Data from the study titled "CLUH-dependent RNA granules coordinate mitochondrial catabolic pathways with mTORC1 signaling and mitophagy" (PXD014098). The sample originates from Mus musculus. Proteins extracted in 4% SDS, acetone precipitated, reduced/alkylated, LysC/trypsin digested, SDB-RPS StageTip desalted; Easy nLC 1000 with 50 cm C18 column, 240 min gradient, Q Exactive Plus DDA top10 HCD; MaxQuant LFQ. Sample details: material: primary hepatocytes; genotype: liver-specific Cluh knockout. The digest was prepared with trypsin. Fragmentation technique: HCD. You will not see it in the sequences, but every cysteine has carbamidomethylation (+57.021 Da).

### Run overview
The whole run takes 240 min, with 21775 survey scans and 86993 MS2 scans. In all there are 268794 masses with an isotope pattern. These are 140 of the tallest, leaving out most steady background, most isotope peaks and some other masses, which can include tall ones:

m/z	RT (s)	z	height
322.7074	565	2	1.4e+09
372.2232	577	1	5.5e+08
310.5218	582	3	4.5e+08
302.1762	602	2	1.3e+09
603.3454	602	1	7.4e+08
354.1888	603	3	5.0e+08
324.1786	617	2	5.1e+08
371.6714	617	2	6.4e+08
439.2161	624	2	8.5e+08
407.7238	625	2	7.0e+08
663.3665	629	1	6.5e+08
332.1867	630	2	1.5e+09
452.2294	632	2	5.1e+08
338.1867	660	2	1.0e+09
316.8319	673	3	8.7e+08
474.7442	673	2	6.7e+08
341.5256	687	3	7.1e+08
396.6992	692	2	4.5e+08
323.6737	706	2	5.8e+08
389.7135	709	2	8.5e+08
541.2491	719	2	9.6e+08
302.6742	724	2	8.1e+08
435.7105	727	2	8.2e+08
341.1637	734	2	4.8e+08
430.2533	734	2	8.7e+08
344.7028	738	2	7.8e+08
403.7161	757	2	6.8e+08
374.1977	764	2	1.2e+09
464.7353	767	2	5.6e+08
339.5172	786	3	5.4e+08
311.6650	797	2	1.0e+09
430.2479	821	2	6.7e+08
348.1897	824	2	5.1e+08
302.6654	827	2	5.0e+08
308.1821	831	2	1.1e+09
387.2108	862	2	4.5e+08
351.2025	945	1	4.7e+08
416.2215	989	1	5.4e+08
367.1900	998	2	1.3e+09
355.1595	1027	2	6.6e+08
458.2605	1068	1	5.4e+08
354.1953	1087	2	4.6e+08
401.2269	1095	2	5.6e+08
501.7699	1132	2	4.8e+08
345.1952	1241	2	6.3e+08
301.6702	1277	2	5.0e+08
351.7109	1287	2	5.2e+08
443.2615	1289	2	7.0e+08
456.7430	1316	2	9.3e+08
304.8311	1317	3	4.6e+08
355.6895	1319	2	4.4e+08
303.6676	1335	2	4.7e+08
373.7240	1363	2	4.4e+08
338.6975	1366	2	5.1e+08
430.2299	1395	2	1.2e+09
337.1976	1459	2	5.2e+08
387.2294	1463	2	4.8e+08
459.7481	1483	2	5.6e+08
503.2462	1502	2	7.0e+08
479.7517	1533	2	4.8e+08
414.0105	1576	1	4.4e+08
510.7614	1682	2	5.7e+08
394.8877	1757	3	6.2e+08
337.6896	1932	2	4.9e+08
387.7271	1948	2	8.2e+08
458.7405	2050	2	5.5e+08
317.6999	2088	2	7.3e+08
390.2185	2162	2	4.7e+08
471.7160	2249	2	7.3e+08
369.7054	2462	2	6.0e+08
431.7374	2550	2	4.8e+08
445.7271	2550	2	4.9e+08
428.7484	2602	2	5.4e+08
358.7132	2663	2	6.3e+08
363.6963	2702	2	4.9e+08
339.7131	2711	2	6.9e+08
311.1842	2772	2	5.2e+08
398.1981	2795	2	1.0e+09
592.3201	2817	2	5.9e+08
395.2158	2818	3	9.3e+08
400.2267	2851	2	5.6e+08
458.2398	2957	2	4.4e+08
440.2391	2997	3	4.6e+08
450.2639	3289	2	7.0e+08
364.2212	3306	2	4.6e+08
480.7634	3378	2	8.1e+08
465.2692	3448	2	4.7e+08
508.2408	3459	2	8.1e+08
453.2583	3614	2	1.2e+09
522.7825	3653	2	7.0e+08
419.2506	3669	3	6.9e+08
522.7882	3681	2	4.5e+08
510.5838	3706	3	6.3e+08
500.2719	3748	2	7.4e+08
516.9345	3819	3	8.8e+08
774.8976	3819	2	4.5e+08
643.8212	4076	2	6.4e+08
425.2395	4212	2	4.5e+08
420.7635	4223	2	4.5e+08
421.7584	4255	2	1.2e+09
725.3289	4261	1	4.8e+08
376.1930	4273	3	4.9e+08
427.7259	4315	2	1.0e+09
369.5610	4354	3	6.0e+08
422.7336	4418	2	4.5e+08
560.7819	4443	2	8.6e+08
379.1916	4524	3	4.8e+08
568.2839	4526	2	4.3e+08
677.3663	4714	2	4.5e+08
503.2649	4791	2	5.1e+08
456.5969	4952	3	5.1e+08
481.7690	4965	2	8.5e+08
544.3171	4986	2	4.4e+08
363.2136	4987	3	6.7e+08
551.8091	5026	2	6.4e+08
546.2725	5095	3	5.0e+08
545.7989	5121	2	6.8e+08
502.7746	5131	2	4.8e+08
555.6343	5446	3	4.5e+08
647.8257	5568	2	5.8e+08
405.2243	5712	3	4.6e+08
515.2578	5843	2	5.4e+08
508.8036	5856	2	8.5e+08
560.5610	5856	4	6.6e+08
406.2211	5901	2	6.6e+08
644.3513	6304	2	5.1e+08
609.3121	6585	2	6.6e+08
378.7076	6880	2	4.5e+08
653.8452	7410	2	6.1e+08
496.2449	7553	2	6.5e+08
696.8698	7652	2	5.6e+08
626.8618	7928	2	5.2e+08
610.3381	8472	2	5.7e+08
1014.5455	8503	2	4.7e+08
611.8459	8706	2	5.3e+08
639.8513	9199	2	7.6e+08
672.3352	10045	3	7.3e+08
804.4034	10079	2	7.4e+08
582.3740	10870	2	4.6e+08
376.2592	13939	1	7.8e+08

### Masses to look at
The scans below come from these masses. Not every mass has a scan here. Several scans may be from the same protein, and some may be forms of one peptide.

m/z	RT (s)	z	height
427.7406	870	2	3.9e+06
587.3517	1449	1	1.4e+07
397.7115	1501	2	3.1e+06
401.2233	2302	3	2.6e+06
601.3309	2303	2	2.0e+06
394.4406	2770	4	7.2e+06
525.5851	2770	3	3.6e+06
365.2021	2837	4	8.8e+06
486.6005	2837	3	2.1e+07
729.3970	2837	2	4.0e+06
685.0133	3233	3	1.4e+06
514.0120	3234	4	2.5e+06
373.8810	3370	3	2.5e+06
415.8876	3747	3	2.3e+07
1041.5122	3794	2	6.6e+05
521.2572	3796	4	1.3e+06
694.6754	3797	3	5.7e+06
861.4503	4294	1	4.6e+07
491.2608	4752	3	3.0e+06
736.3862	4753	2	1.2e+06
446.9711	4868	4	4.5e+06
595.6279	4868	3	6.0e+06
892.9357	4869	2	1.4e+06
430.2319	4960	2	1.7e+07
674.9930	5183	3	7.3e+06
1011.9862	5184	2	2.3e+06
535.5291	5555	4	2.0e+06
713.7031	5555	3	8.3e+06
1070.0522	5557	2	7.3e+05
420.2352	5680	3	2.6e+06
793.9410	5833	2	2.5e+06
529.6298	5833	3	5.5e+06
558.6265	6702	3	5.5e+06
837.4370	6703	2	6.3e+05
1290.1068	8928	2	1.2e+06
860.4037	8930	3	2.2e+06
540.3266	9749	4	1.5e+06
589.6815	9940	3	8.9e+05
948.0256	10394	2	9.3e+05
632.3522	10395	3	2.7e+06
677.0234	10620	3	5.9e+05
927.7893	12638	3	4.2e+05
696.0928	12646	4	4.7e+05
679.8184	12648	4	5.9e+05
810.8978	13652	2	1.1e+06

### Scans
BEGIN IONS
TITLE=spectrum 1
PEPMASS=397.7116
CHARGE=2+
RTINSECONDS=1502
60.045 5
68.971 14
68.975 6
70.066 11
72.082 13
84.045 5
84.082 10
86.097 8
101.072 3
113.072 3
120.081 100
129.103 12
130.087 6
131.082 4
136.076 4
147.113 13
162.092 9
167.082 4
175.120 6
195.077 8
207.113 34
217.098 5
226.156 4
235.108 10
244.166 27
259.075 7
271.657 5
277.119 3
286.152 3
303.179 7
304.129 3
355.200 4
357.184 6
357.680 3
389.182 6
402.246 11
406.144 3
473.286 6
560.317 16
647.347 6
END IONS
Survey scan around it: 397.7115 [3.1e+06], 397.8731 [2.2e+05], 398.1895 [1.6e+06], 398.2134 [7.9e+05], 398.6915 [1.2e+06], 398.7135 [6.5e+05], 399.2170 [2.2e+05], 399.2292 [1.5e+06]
Fragment assignments:
175.120 y1+
303.179 y2+
402.246 y3+
473.286 y4+
560.317 y5+
647.347 y6+
235.108 b2+
286.152 y2-NH3+
271.657 y5-H2O++
217.098 b2-H2O+
304.129 b3-H2O+
207.113 a2+
60.045 imm S
72.082 imm V
84.045 imm Q-NH3
101.072 imm Q
120.081 imm F
Rank 1: FSSAVQR
Estimated confidence: almost certain, 99%

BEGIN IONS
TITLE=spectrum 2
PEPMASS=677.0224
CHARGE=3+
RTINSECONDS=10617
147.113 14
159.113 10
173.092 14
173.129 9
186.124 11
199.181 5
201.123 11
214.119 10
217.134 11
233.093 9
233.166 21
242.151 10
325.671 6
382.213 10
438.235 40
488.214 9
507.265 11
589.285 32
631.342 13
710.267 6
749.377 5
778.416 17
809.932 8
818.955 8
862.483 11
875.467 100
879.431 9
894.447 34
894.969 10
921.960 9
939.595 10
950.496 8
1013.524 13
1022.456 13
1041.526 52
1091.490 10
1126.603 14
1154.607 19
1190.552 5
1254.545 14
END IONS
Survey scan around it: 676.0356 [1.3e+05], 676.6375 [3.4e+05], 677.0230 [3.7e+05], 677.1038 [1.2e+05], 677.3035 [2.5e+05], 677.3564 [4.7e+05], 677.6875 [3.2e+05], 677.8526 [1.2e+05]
Fragment assignments:
147.113 y1+
631.342 y5+
778.416 y6+
875.467 y7+
438.235 y7++
894.447 b7+
1041.526 b8+
1154.607 b9+
1013.524 a8+
1126.603 a9+
242.151 internal QL
488.214 internal PFQD
Rank 1: FQARDIYFLPFQDQLK
Estimated confidence: highly likely, 90%

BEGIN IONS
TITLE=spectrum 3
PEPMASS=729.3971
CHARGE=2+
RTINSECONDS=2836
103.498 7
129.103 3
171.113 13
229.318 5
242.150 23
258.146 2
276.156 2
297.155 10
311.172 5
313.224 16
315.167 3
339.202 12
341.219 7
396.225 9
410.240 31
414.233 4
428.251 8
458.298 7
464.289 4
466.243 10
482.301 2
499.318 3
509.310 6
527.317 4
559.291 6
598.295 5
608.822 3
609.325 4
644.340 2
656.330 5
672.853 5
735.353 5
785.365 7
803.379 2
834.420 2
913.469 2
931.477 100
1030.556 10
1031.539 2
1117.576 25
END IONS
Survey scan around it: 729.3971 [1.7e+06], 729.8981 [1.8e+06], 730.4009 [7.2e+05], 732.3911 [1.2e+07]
Fragment assignments:
276.156 y2+
598.295 y5+
735.353 y6+
834.420 y7+
931.477 y8+
466.243 y8++
1030.556 y9+
1117.576 y10+
559.291 y10++
608.822 y11++
644.340 y12++
672.853 y13++
171.113 b2+
242.150 b3+
341.219 b4+
428.251 b5+
527.317 b6+
129.103 y1-H2O+
258.146 y2-H2O+
913.469 y8-H2O+
410.240 b5-H2O+
509.310 b6-H2O+
313.224 a4+
315.167 internal GAVS
656.330 internal PVHNAH
Rank 1: IGAVSVPVHNAHEK
Estimated confidence: almost certain, 99%

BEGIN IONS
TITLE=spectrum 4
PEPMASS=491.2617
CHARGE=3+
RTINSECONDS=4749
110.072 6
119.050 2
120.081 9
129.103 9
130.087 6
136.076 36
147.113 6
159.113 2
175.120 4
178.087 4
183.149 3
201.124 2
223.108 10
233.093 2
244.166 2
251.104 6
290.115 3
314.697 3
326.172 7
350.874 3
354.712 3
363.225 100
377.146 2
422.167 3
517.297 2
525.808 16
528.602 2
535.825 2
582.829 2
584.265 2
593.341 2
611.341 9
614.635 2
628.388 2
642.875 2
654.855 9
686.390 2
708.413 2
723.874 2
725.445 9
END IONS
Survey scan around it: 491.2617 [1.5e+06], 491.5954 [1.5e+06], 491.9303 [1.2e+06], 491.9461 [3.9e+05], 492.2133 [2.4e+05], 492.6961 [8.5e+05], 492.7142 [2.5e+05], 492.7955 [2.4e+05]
Fragment assignments:
175.120 y1+
628.388 y5+
314.697 y5++
725.445 y6+
363.225 y6++
525.808 y9++
582.829 y10++
611.341 y11++
654.855 y12++
251.104 b2+
422.167 b4+
708.413 y6-NH3+
354.712 y6-NH3++
517.297 y9-NH3++
233.093 b2-H2O+
290.115 b3-H2O+
223.108 a2+
326.172 internal PLD
136.076 imm Y
Rank 1: YSGNPLDPPLRSR
Estimated confidence: almost certain, 99%

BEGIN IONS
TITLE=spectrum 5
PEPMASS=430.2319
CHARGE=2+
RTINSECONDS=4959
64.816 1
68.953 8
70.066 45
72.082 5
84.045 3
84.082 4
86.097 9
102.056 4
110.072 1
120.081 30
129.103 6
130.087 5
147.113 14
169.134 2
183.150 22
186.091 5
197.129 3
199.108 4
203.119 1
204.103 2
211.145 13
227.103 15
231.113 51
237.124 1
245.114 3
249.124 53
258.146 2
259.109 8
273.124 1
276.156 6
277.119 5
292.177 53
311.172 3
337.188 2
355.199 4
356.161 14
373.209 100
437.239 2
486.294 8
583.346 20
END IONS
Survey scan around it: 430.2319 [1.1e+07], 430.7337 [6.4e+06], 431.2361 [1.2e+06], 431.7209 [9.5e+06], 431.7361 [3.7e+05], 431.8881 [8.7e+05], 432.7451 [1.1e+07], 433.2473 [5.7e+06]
Fragment assignments:
147.113 y1+
276.156 y2+
373.209 y3+
486.294 y4+
583.346 y5+
292.177 y5++
277.119 b2+
129.103 y1-H2O+
130.087 y1-NH3+
258.146 y2-H2O+
355.199 y3-H2O+
259.109 b2-H2O+
356.161 b3-H2O+
102.056 a1+
249.124 a2+
183.150 internal PL-CO
199.108 internal PE-CO
211.145 internal PL
227.103 internal PE
437.239 internal PLPE
70.066 imm P
84.045 imm E-H2O
84.082 imm K-NH3
86.097 imm L/I
120.081 imm F
Rank 1: EFPLPEK
Estimated confidence: almost certain, 99%

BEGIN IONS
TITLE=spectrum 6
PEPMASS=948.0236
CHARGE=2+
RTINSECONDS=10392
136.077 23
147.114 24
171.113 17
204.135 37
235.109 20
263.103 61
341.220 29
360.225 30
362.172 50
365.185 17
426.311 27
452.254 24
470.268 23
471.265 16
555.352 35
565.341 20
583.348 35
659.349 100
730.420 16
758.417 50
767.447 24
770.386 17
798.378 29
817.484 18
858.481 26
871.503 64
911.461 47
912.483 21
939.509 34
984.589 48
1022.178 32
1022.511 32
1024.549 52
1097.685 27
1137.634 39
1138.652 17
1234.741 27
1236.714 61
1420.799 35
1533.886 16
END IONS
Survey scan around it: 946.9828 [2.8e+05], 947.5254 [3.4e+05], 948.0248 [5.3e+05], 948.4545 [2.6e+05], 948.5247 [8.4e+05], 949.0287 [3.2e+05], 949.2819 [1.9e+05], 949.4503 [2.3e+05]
Fragment assignments:
147.114 y1+
204.135 y2+
360.225 y4+
659.349 y7+
758.417 y8+
871.503 y9+
984.589 y10+
1097.685 y11+
1234.741 y12+
1420.799 y14+
1533.886 y15+
767.447 y15++
263.103 b2+
362.172 b3+
798.378 b7+
911.461 b8+
1024.549 b9+
1137.634 b10+
1236.714 b11+
471.265 y5-NH3+
235.109 a2+
770.386 a7+
939.509 parent-NH3++
171.113 internal LG
Rank 1: DFVLGEHLLLVGNQGVGK
Estimated confidence: almost certain, 99%

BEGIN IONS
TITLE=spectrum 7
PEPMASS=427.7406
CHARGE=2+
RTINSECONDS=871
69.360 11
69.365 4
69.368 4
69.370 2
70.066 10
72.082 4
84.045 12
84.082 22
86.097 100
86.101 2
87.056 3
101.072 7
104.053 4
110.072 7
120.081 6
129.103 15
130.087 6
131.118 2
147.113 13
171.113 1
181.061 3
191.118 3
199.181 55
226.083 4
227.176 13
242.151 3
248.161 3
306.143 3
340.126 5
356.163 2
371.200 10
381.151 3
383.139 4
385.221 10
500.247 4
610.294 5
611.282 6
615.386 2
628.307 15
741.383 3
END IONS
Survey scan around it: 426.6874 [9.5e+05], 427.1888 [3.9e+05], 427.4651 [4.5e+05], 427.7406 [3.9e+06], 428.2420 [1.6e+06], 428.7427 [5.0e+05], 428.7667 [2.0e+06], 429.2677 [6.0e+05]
Fragment assignments:
147.113 y1+
248.161 y2+
385.221 y3+
500.247 y4+
628.307 y5+
371.200 y6++
227.176 b2+
129.103 y1-H2O+
130.087 y1-NH3+
610.294 y5-H2O+
611.282 y5-NH3+
306.143 y5-NH3++
199.181 a2+
242.151 internal LQ
381.151 internal QDH
84.045 imm Q-NH3
84.082 imm K-NH3
86.097 imm L/I
101.072 imm Q
110.072 imm H
Rank 1: LLQDHTK
Estimated confidence: almost certain, 99%

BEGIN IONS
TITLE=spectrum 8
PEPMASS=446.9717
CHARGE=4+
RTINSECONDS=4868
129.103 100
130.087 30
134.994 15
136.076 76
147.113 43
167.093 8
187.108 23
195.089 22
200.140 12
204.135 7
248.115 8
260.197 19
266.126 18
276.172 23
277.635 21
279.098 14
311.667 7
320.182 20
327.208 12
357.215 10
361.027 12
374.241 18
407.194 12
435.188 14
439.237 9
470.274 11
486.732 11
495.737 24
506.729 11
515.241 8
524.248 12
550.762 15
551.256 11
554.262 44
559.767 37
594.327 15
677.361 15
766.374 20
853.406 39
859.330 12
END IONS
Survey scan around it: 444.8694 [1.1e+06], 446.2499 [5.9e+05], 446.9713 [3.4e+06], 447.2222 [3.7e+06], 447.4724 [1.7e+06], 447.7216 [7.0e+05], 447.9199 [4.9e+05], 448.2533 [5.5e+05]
Fragment assignments:
147.113 y1+
260.197 y2+
374.241 y3+
594.327 y5+
766.374 y7+
853.406 y8+
495.737 y9++
524.248 y10++
559.767 y11++
276.172 b2+
439.237 b3+
554.262 b4+
277.635 b4++
129.103 y1-H2O+
130.087 y1-NH3+
357.215 y3-NH3+
486.732 y9-H2O++
515.241 y10-H2O++
550.762 y11-H2O++
551.256 y11-NH3++
167.093 internal GH-CO
195.089 internal GH
266.126 internal AGH
279.098 internal YD
407.194 internal KYD
136.076 imm Y
Rank 1: FKYDIAGHSGDGYNIK
Estimated confidence: almost certain, 99%

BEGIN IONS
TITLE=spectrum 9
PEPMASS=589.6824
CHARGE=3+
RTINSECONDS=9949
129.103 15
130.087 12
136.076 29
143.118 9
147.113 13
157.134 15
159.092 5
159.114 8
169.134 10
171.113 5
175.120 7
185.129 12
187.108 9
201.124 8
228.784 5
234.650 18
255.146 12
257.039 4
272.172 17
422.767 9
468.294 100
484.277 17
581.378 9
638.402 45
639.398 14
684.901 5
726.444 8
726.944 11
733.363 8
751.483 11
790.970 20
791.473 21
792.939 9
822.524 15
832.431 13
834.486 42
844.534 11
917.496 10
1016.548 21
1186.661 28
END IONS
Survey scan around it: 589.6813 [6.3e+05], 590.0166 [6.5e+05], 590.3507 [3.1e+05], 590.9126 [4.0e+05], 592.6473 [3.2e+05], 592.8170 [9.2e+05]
Fragment assignments:
175.120 y1+
272.172 y2+
468.294 y4+
234.650 y4++
581.378 y5+
638.402 y6+
751.483 y7+
822.524 y8+
726.444 y13++
790.970 y14++
834.486 y15++
187.108 b2+
733.363 b6+
832.431 b7+
1016.548 b9+
1186.661 b11+
255.146 y2-NH3+
159.114 a2+
143.118 internal LG-CO
157.134 internal IA-CO
171.113 internal LG
185.129 internal IA
726.944 y13++ isotope
791.473 y14++ isotope
Rank 1: VSENFRVIALGLPVPR
Estimated confidence: almost certain, 99%

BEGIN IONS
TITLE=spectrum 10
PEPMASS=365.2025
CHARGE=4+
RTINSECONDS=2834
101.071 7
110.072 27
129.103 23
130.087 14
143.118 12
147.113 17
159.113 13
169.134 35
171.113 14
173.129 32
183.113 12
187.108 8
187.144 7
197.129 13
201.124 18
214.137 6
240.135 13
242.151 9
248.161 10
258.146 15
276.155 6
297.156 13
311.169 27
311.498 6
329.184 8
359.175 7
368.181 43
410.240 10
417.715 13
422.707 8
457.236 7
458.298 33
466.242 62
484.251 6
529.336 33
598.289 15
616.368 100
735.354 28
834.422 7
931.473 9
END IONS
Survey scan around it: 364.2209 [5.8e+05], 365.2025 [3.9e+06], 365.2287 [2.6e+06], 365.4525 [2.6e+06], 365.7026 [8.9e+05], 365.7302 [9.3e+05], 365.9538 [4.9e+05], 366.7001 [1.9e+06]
Same neutral mass as scan 3, in a different charge state and at about the same time. The peaks in common include scan 3's b2+, b3+, y2+, y5+, y6+, y7+, y8+ and y8++.
Fragment assignments:
147.113 y1+
276.155 y2+
484.251 y4+
598.289 y5+
735.354 y6+
368.181 y6++
834.422 y7+
417.715 y7++
931.473 y8+
466.242 y8++
171.113 b2+
242.151 b3+
129.103 y1-H2O+
130.087 y1-NH3+
258.146 y2-H2O+
359.175 y6-H2O++
457.236 y8-H2O++
410.240 b5-H2O+
143.118 a2+
159.113 internal VS-CO
169.134 internal VP-CO
187.108 internal VS
197.129 internal VP
110.072 imm H
Rank 1: IGAVSVPVHNAHEK
Estimated confidence: almost certain, 98%

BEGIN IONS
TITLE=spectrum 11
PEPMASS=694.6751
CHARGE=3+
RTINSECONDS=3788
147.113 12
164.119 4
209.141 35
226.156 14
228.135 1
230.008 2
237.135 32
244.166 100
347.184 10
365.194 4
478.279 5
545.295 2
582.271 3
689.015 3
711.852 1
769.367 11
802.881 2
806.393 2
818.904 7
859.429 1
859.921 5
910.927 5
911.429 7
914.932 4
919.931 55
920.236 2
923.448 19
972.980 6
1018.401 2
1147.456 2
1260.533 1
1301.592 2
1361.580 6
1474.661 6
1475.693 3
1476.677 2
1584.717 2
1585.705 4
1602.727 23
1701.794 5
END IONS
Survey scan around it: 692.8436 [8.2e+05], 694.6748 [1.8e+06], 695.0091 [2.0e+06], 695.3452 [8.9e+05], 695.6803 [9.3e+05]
Fragment assignments:
147.113 y1+
244.166 y2+
545.295 y5+
802.881 y14++
923.448 y16++
972.980 y17++
237.135 b2+
365.194 b3+
478.279 b4+
711.852 b12++
769.367 b13++
818.904 b14++
919.931 b16++
226.156 y2-H2O+
914.932 y16-NH3++
347.184 b3-H2O+
910.927 b16-H2O++
209.141 a2+
228.135 internal VQ
911.429 b16-H2O++ isotope
Rank 1: HVQITIERDSNEDVSDPK
Estimated confidence: almost certain, 99%

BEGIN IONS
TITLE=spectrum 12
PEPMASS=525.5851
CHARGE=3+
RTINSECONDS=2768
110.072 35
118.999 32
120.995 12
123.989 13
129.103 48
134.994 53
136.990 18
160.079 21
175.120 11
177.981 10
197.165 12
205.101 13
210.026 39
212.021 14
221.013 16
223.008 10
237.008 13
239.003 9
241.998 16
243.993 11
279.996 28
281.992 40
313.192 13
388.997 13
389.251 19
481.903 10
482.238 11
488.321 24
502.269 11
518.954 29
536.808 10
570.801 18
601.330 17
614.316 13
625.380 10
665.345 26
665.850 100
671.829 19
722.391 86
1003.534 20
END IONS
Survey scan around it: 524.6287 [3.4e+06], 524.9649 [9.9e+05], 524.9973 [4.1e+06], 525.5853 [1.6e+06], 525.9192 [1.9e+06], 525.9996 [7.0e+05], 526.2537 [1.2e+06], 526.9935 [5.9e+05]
Fragment assignments:
175.120 y1+
389.251 y3+
488.321 y4+
625.380 y5+
313.192 y5++
1003.534 y9+
502.269 y9++
570.801 y10++
614.316 y11++
671.829 y12++
481.903 y13+++
205.101 a2+
110.072 imm H
482.238 y13+++ isotope
Rank 1: MTDSHGSYAHVTIR
Estimated confidence: almost certain, 99%

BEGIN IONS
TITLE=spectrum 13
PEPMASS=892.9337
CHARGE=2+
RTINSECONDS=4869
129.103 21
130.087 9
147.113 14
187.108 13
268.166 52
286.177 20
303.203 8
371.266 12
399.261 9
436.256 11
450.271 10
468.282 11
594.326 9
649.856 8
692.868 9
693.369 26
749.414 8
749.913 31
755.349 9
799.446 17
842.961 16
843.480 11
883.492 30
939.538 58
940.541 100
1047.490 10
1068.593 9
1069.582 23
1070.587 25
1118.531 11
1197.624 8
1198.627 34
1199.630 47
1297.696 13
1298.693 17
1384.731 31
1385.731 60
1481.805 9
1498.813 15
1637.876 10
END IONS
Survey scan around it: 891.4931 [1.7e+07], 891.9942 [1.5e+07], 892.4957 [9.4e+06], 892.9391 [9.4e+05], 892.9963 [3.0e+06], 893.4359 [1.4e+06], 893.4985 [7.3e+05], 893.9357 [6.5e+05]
Fragment assignments:
147.113 y1+
594.326 y5+
1047.490 y10+
1118.531 y11+
755.349 y14++
129.103 y1-H2O+
130.087 y1-NH3+
Rank 1: FKYDIAGHSGDGYNIK
Estimated confidence: highly likely, 90%
Looks chimeric with: VSVISVEEPPQRSAGVK, 2+, precursor 891.49. Ions: b2+ 187.108, b3+ 286.177, y3+ 303.203, b4+ 399.261, y9+ 939.538, y11+ 1197.624

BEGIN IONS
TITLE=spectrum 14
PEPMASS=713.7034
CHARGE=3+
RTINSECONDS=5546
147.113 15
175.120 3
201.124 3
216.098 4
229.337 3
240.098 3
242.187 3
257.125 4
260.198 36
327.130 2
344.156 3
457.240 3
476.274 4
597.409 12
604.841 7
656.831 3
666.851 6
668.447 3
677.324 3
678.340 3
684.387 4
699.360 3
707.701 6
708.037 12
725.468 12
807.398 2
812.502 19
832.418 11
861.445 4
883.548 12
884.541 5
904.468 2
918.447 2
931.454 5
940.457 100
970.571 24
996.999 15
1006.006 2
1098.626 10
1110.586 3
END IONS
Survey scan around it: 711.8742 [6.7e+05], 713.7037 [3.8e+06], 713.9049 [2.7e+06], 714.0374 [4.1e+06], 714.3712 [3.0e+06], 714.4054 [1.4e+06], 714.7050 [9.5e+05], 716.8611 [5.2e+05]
Fragment assignments:
147.113 y1+
260.198 y2+
476.274 y4+
677.324 b5+
861.445 b7+
666.851 b11++
832.418 b14++
940.457 b16++
996.999 b17++
242.187 y2-H2O+
931.454 b16-H2O++
707.701 parent-H2O+++
708.037 parent-H2O+++ isotope
Rank 1: REVEYIALSRDTTETDLK
Estimated confidence: highly likely, 90%
Looks chimeric with: LSQQSASGAPVLLR, 2+, precursor 713.91. Ions: y1+ 175.120, b2+ 201.124, b4+ 457.240, y5+ 597.409, y6+ 668.447, y7+ 725.468, y8+ 812.502, y10+ 970.571, y11+ 1098.626

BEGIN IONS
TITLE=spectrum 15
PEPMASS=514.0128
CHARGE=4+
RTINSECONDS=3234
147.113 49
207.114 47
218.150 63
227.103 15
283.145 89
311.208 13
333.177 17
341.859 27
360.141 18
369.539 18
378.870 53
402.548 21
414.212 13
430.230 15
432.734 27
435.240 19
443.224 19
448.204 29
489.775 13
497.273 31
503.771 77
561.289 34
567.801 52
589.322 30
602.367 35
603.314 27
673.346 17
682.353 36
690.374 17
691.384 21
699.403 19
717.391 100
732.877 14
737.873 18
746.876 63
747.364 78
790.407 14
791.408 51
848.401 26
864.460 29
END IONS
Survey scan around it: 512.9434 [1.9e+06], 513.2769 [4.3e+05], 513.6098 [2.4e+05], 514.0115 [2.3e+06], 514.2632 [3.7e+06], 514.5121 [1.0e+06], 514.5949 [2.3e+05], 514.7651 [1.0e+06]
Fragment assignments:
147.113 y1+
218.150 y2+
333.177 y3+
448.204 y4+
561.289 y5+
848.401 y8+
414.212 b3+
435.240 b6++
503.771 b7++
567.801 b8++
378.870 b8+++
603.314 b9++
402.548 b9+++
682.353 b11++
746.876 b12++
673.346 b11-H2O++
737.873 b12-H2O++
Rank 1: ERQWLRHQATGELDDAK
Estimated confidence: almost certain, 99%

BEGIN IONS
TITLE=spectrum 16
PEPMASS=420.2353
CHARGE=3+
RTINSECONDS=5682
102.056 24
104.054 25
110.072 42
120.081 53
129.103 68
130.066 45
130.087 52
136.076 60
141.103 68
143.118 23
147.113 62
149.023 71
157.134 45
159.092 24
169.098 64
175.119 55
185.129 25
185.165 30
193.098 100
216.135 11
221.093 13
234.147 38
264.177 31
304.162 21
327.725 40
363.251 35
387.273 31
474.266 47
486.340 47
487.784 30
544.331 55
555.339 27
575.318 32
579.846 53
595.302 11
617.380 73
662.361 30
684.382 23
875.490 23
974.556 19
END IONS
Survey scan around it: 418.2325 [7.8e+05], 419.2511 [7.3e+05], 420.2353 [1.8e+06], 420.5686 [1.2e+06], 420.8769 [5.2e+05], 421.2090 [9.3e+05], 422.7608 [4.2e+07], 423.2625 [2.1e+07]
Fragment assignments:
175.119 y1+
304.162 y2+
474.266 y4+
575.318 y5+
555.339 b4+
684.382 b5+
102.056 imm E
159.092 imm W
Rank 1: VRLWETGLER
Estimated confidence: highly likely, 90%

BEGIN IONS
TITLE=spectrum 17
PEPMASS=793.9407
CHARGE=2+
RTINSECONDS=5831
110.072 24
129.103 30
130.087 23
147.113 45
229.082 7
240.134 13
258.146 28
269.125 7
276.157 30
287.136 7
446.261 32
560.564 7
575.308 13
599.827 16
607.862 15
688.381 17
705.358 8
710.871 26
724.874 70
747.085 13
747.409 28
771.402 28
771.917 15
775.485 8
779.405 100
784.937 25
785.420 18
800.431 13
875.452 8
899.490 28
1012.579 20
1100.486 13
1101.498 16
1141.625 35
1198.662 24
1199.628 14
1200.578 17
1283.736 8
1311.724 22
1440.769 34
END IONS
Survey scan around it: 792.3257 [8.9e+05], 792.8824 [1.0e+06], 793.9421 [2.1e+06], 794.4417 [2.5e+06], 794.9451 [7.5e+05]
Fragment assignments:
147.113 y1+
276.157 y2+
446.261 y4+
575.308 y5+
688.381 y6+
607.862 y11++
800.431 b8+
899.490 b9+
1012.579 b10+
1141.625 b11+
1198.662 b12+
599.827 b12++
1311.724 b13+
1440.769 b14+
129.103 y1-H2O+
130.087 y1-NH3+
258.146 y2-H2O+
1283.736 a13+
784.937 parent-H2O++
785.420 parent-NH3++
Rank 1: AATEGRTLVLEGLEK
Estimated confidence: almost certain, 99%

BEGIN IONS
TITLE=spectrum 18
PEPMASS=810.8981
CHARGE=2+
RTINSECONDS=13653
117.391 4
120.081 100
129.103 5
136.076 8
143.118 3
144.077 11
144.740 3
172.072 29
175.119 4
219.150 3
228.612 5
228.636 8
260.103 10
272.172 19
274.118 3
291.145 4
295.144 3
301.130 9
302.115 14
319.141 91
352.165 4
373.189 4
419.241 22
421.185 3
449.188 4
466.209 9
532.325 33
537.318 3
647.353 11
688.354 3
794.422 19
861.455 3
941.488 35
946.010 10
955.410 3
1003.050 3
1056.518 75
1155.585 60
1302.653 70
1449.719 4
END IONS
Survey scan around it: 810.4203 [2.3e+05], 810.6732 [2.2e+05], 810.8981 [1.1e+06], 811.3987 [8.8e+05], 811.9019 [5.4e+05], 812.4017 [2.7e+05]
Fragment assignments:
175.119 y1+
272.172 y2+
419.241 y3+
532.325 y4+
647.353 y5+
794.422 y6+
941.488 y7+
1056.518 y8+
1155.585 y9+
1302.653 y10+
1449.719 y11+
172.072 b2+
319.141 b3+
466.209 b4+
301.130 b3-H2O+
302.115 b3-NH3+
144.077 a2+
291.145 a3+
295.144 internal FF
352.165 internal GFF
120.081 imm F
Rank 1: NGFFVDFFDIFPR
Estimated confidence: almost certain, 99%

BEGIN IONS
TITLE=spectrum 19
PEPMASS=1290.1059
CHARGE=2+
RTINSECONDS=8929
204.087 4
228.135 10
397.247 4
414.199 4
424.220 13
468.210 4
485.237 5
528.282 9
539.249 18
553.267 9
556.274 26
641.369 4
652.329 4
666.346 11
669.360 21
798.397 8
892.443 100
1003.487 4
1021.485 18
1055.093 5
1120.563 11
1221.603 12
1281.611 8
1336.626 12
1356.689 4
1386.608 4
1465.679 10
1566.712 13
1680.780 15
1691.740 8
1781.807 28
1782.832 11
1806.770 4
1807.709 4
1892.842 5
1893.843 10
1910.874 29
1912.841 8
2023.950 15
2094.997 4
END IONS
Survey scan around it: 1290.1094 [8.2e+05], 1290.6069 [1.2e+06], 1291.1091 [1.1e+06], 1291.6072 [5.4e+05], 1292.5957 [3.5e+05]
Fragment assignments:
424.220 y3+
553.267 y4+
666.346 y5+
892.443 y7+
1021.485 y8+
1221.603 y10+
1336.626 y11+
1465.679 y12+
1566.712 y13+
1680.780 y14+
1781.807 y15+
1910.874 y16+
2023.950 y17+
2094.997 y18+
228.135 b2+
414.199 b4+
485.237 b5+
556.274 b6+
669.360 b7+
798.397 b8+
1003.487 y8-H2O+
1892.842 y16-H2O+
1893.843 y16-NH3+
468.210 b5-NH3+
539.249 b6-NH3+
652.329 b7-NH3+
528.282 a6+
1281.611 parent-NH3++
Rank 1: NLADAAIETNTEDSLEPELENYK
Estimated confidence: almost certain, 99%

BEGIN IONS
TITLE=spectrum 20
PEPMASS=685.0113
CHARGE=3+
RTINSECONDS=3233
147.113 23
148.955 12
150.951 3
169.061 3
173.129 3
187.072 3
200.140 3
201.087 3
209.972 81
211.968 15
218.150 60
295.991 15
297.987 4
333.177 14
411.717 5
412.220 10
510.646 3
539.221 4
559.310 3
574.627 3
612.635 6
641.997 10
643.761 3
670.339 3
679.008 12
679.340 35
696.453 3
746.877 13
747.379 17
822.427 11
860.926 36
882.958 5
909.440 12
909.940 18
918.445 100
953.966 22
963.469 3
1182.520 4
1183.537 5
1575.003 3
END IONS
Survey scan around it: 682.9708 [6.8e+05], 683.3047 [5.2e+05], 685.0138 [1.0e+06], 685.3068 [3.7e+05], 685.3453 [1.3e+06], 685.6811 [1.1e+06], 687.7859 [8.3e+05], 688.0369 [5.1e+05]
Same neutral mass as scan 15, in a different charge state and at about the same time. Shared peaks include that scan's b12++, y1+, y2+ and y3+.
Fragment assignments:
147.113 y1+
218.150 y2+
333.177 y3+
641.997 y16+++
746.877 b12++
860.926 b14++
918.445 b15++
953.966 b16++
200.140 y2-H2O+
909.440 b15-H2O++
909.940 b15-NH3++
679.008 parent-H2O+++
679.340 parent-NH3+++
169.061 internal GE-H2O
187.072 internal GE
747.379 b12++ isotope
Rank 1: ERQWLRHQATGELDDAK
Estimated confidence: highly likely, 90%

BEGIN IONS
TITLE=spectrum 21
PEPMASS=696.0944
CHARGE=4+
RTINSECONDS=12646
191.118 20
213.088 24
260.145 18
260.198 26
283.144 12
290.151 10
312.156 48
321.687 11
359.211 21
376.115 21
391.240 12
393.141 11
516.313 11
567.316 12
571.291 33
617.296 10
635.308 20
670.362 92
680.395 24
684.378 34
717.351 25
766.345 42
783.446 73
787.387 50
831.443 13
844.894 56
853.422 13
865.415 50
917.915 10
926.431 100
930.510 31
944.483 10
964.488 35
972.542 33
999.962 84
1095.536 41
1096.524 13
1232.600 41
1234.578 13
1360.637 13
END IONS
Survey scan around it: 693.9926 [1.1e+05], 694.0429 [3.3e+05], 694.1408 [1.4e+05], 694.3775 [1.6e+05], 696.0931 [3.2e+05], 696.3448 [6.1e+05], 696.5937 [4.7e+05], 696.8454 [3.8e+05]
Fragment assignments:
260.198 y2+
391.240 y3+
635.308 y5+
766.345 y6+
865.415 y7+
964.488 y8+
1095.536 y9+
1232.600 y10+
1360.637 y11+
787.387 y13++
844.894 y14++
926.431 y15++
999.962 y16++
260.145 b2+
359.211 b3+
571.291 b5+
670.362 b6+
783.446 b7+
930.510 b8+
617.296 y5-H2O+
917.915 y15-NH3++
213.088 internal PD
312.156 internal VPD
376.115 internal MED
393.141 internal YDN
Rank 1: MKVPDVLFYDNVQHMVVMEDMLK
Estimated confidence: almost certain, 99%

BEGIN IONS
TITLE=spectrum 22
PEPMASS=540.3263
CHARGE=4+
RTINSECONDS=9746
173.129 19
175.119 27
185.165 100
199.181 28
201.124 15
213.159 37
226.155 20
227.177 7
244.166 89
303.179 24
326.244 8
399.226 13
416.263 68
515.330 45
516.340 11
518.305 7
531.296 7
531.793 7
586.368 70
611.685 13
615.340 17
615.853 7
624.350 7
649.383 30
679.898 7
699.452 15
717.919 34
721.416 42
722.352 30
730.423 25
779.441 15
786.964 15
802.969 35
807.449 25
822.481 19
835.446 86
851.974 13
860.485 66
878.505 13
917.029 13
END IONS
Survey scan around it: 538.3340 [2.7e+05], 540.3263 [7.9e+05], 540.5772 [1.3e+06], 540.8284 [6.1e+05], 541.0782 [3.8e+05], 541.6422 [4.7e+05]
Fragment assignments:
175.119 y1+
303.179 y2+
416.263 y3+
515.330 y4+
586.368 y5+
699.452 y6+
649.383 y12++
717.919 y13++
802.969 y15++
860.485 y16++
917.029 y17++
611.685 y17+++
213.159 b2+
326.244 b3+
679.898 b13++
730.423 b14++
786.964 b15++
822.481 b16++
851.974 y16-NH3++
721.416 b14-H2O++
185.165 a2+
199.181 internal LL-CO
227.177 internal LL
399.226 internal LLDG
Rank 1: LVLLDGIHRVNAGTLAVLQR
Estimated confidence: almost certain, 99%

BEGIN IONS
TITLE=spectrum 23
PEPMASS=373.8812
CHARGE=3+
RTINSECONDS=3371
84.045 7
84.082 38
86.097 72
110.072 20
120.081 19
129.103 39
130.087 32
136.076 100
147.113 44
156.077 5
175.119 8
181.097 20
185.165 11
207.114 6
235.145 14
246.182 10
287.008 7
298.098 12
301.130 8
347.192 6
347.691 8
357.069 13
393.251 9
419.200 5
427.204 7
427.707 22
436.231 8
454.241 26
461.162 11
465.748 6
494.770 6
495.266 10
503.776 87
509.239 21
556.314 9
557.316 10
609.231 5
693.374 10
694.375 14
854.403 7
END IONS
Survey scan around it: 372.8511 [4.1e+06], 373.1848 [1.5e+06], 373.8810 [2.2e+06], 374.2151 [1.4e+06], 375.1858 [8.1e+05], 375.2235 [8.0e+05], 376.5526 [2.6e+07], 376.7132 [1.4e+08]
Fragment assignments:
175.119 y1+
436.231 y3+
454.241 y7++
503.776 y8++
419.200 y3-NH3+
494.770 y8-H2O++
495.266 y8-NH3++
185.165 a2+
84.045 imm E-H2O
86.097 imm L/I
120.081 imm F
Rank 1: IVRVSENFR
Estimated confidence: almost certain, 99%

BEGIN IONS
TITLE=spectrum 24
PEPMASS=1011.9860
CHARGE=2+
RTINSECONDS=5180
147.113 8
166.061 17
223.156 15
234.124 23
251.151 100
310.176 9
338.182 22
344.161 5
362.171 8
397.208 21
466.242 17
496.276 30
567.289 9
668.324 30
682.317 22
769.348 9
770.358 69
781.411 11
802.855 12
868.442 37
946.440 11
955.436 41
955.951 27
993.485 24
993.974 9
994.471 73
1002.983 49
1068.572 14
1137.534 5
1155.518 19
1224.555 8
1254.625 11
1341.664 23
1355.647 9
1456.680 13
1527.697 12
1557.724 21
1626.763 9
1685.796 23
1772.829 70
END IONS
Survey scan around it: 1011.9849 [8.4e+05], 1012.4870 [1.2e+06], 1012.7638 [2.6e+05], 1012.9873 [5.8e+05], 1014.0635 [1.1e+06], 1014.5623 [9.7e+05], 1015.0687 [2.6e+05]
Fragment assignments:
147.113 y1+
310.176 y2+
397.208 y3+
496.276 y4+
668.324 y6+
781.411 y7+
868.442 y8+
1254.625 y12+
1341.664 y13+
1456.680 y14+
1557.724 y15+
1685.796 y17+
1772.829 y18+
955.436 y19++
251.151 b2+
338.182 b3+
466.242 b5+
567.289 b6+
682.317 b7+
769.348 b8+
1155.518 b12+
1355.647 b14+
1527.697 b16+
1626.763 b17+
770.358 y15-H2O++
946.440 y19-H2O++
1224.555 b13-H2O+
223.156 a2+
1002.983 parent-H2O++
Rank 1: LHSGATDSGETVSIGDVSYK
Estimated confidence: almost certain, 99%

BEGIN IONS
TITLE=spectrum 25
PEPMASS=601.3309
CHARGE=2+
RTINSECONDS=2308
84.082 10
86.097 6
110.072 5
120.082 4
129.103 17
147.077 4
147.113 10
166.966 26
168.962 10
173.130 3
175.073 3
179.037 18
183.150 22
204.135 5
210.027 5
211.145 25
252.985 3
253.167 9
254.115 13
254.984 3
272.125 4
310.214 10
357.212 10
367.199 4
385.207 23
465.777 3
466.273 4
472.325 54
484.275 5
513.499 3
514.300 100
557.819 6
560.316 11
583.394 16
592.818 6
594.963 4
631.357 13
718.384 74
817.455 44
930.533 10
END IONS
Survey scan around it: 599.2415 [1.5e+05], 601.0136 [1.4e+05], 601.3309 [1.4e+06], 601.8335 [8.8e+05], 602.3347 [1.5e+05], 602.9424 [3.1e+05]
Fragment assignments:
147.113 y1+
204.135 y2+
560.316 y5+
631.357 y6+
718.384 y7+
817.455 y8+
930.533 y9+
465.777 y9++
514.300 y10++
557.819 y11++
175.073 b2+
272.125 b3+
385.207 b4+
484.275 b5+
129.103 y1-H2O+
254.115 b3-H2O+
367.199 b4-H2O+
466.273 b5-H2O+
147.077 a2+
357.212 a4+
592.818 parent-NH3++
183.150 internal PL-CO
211.145 internal PL
310.214 internal PLV
84.082 imm K-NH3
86.097 imm L/I
Rank 1: SSPLVSAAREGK
Estimated confidence: almost certain, 99%

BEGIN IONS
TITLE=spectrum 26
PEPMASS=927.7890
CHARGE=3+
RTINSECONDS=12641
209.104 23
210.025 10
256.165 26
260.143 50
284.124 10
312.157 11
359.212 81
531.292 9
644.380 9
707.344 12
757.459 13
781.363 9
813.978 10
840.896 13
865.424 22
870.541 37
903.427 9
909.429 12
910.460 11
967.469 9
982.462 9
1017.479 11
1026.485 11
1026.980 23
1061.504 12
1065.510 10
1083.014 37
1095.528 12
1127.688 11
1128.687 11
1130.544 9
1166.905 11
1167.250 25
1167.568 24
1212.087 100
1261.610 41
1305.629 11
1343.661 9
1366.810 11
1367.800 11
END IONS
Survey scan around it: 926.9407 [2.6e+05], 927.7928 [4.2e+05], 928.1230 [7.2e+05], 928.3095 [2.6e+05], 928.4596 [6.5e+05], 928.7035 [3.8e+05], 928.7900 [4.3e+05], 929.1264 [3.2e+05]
The same neutral mass as scan 21, at another charge and at about the same time. The peaks in common include that scan's b2+, b3+, y7+ and y9+.
Fragment assignments:
865.424 y7+
1095.528 y9+
1212.087 y20++
1261.610 y21++
260.143 b2+
359.212 b3+
909.429 b15++
1305.629 b11-NH3+
1065.510 b18-NH3++
312.157 internal VPD
Rank 1: MKVPDVLFYDNVQHMVVMEDMLK
Estimated confidence: about even, 60%
Other contenders: another sequence or form (about even, 40%)

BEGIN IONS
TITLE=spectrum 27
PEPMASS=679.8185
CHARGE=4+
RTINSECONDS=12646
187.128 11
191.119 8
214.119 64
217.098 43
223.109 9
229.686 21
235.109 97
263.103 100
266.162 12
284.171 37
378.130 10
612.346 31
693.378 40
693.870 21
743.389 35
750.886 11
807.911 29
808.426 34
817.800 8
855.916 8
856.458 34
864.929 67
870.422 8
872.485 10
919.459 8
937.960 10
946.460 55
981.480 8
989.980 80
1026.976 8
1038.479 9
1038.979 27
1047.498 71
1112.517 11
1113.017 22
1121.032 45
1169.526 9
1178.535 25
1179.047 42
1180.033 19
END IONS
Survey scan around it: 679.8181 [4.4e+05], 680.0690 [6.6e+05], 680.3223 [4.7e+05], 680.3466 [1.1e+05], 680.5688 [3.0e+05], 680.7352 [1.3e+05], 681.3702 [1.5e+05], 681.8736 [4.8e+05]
Fragment assignments:
284.171 y2+
612.346 y5+
743.389 y6+
856.458 y7+
693.378 y11++
750.886 y12++
807.911 y13++
864.929 y14++
946.460 y15++
989.980 y16++
1047.498 y17++
1121.032 y18++
1178.535 y19++
214.119 b2+
266.162 y2-H2O+
855.916 y14-H2O++
937.960 y15-NH3++
981.480 y16-NH3++
1038.479 y17-H2O++
1038.979 y17-NH3++
1112.517 y18-NH3++
1169.526 y19-H2O++
235.109 internal FD-CO
263.103 internal FD
378.130 internal DFD
1113.017 y18-NH3++ isotope
1179.047 y19++ isotope
Rank 1: NVFDFDSYNNDMREILMNTLHK
Estimated confidence: almost certain, 99%

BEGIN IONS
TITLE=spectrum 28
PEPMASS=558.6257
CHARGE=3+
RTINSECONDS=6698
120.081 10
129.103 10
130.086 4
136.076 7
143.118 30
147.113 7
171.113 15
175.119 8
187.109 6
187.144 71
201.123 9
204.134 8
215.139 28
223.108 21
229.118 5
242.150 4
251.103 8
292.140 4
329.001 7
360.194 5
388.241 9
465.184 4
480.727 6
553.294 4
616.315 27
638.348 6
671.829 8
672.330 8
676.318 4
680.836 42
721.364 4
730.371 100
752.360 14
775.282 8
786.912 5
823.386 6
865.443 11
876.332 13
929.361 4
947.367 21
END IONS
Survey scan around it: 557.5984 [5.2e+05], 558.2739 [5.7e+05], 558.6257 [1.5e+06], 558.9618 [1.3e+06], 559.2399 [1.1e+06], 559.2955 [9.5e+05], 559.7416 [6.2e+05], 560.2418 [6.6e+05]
Fragment assignments:
175.119 y1+
388.241 y3+
616.315 y11++
680.836 y12++
730.371 y13++
786.912 y14++
215.139 b2+
671.829 y12-H2O++
721.364 y13-H2O++
187.144 a2+
201.123 internal VE-CO
229.118 internal VE
672.330 y12-H2O++ isotope
Rank 1: TLVENGEMILADGRR
Estimated confidence: highly likely, 90%

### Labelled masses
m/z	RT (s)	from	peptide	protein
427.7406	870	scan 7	LLQDHTK	Vwa8
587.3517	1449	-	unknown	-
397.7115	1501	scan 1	FSSAVQR	Vwa8
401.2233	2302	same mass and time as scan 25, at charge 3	SSPLVSAAREGK	Vwa8
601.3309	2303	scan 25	SSPLVSAAREGK	Vwa8
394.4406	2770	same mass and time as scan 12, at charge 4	MTDSHGSYAHVTIR	Vwa8
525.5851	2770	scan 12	MTDSHGSYAHVTIR	Vwa8
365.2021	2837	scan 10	IGAVSVPVHNAHEK	Vwa8
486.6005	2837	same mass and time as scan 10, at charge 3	IGAVSVPVHNAHEK	Vwa8
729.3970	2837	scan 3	IGAVSVPVHNAHEK	Vwa8
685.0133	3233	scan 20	ERQWLRHQATGELDDAK	Vwa8
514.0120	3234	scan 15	ERQWLRHQATGELDDAK	Vwa8
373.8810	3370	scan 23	IVRVSENFR	Vwa8
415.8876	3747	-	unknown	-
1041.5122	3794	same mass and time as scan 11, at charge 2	HVQITIERDSNEDVSDPK	Vwa8
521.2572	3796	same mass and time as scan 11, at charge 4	HVQITIERDSNEDVSDPK	Vwa8
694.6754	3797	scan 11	HVQITIERDSNEDVSDPK	Vwa8
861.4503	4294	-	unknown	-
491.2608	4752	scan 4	YSGNPLDPPLRSR	Vwa8
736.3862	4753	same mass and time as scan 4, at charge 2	YSGNPLDPPLRSR	Vwa8
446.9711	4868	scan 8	FKYDIAGHSGDGYNIK	Vwa8
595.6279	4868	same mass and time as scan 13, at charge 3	FKYDIAGHSGDGYNIK	Vwa8
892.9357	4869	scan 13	FKYDIAGHSGDGYNIK	Vwa8
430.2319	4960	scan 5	EFPLPEK	Vwa8
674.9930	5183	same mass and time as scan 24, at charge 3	LHSGATDSGETVSIGDVSYK	Vwa8
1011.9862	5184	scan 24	LHSGATDSGETVSIGDVSYK	Vwa8
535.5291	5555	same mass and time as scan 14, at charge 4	REVEYIALSRDTTETDLK	Vwa8
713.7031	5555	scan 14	REVEYIALSRDTTETDLK	Vwa8
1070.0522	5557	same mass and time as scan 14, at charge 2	REVEYIALSRDTTETDLK	Vwa8
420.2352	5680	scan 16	VRLWETGLER	Vwa8
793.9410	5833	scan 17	AATEGRTLVLEGLEK	Vwa8
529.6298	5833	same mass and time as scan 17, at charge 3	AATEGRTLVLEGLEK	Vwa8
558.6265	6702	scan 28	TLVENGEMILADGRR	Vwa8
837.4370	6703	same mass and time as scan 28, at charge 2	TLVENGEMILADGRR	Vwa8
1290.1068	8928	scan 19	NLADAAIETNTEDSLEPELENYK	Vwa8
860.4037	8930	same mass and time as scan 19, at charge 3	NLADAAIETNTEDSLEPELENYK	Vwa8
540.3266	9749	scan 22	LVLLDGIHRVNAGTLAVLQR	Vwa8
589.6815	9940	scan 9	VSENFRVIALGLPVPR	Vwa8
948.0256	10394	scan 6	DFVLGEHLLLVGNQGVGK	Vwa8
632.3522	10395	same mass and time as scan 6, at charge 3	DFVLGEHLLLVGNQGVGK	Vwa8
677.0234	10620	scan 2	FQARDIYFLPFQDQLK	Vwa8
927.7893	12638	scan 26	MKVPDVLFYDNVQHMVVMEDMLK (uncertain)	Vwa8, if the peptide is right
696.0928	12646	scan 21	MKVPDVLFYDNVQHMVVMEDMLK	Vwa8
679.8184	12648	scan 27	NVFDFDSYNNDMREILMNTLHK	Vwa8
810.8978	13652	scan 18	NGFFVDFFDIFPR	Vwa8

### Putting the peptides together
- Scans 1, 2, 3, 4, 5, 6, 7, 8, 9, 10, 11, 12, 13, 14, 15, 16, 17, 18, 19, 20, 21, 22, 23, 24, 25, 27 and 28: 24 peptides of von Willebrand factor A domain-containing protein 8 (Vwa8, Q8CC88). These scans cover residues 46-65, 128-145, 165-179, 214-220, 228-275, 381-394, 497-528, 700-722, 732-786, 861-875, 1000-1021, 1038-1044, 1146-1158, 1507-1516, 1535-1552, 1643-1649, 1667-1683 and 1756-1771 of its 1905 residues. Scan 26 may belong here too.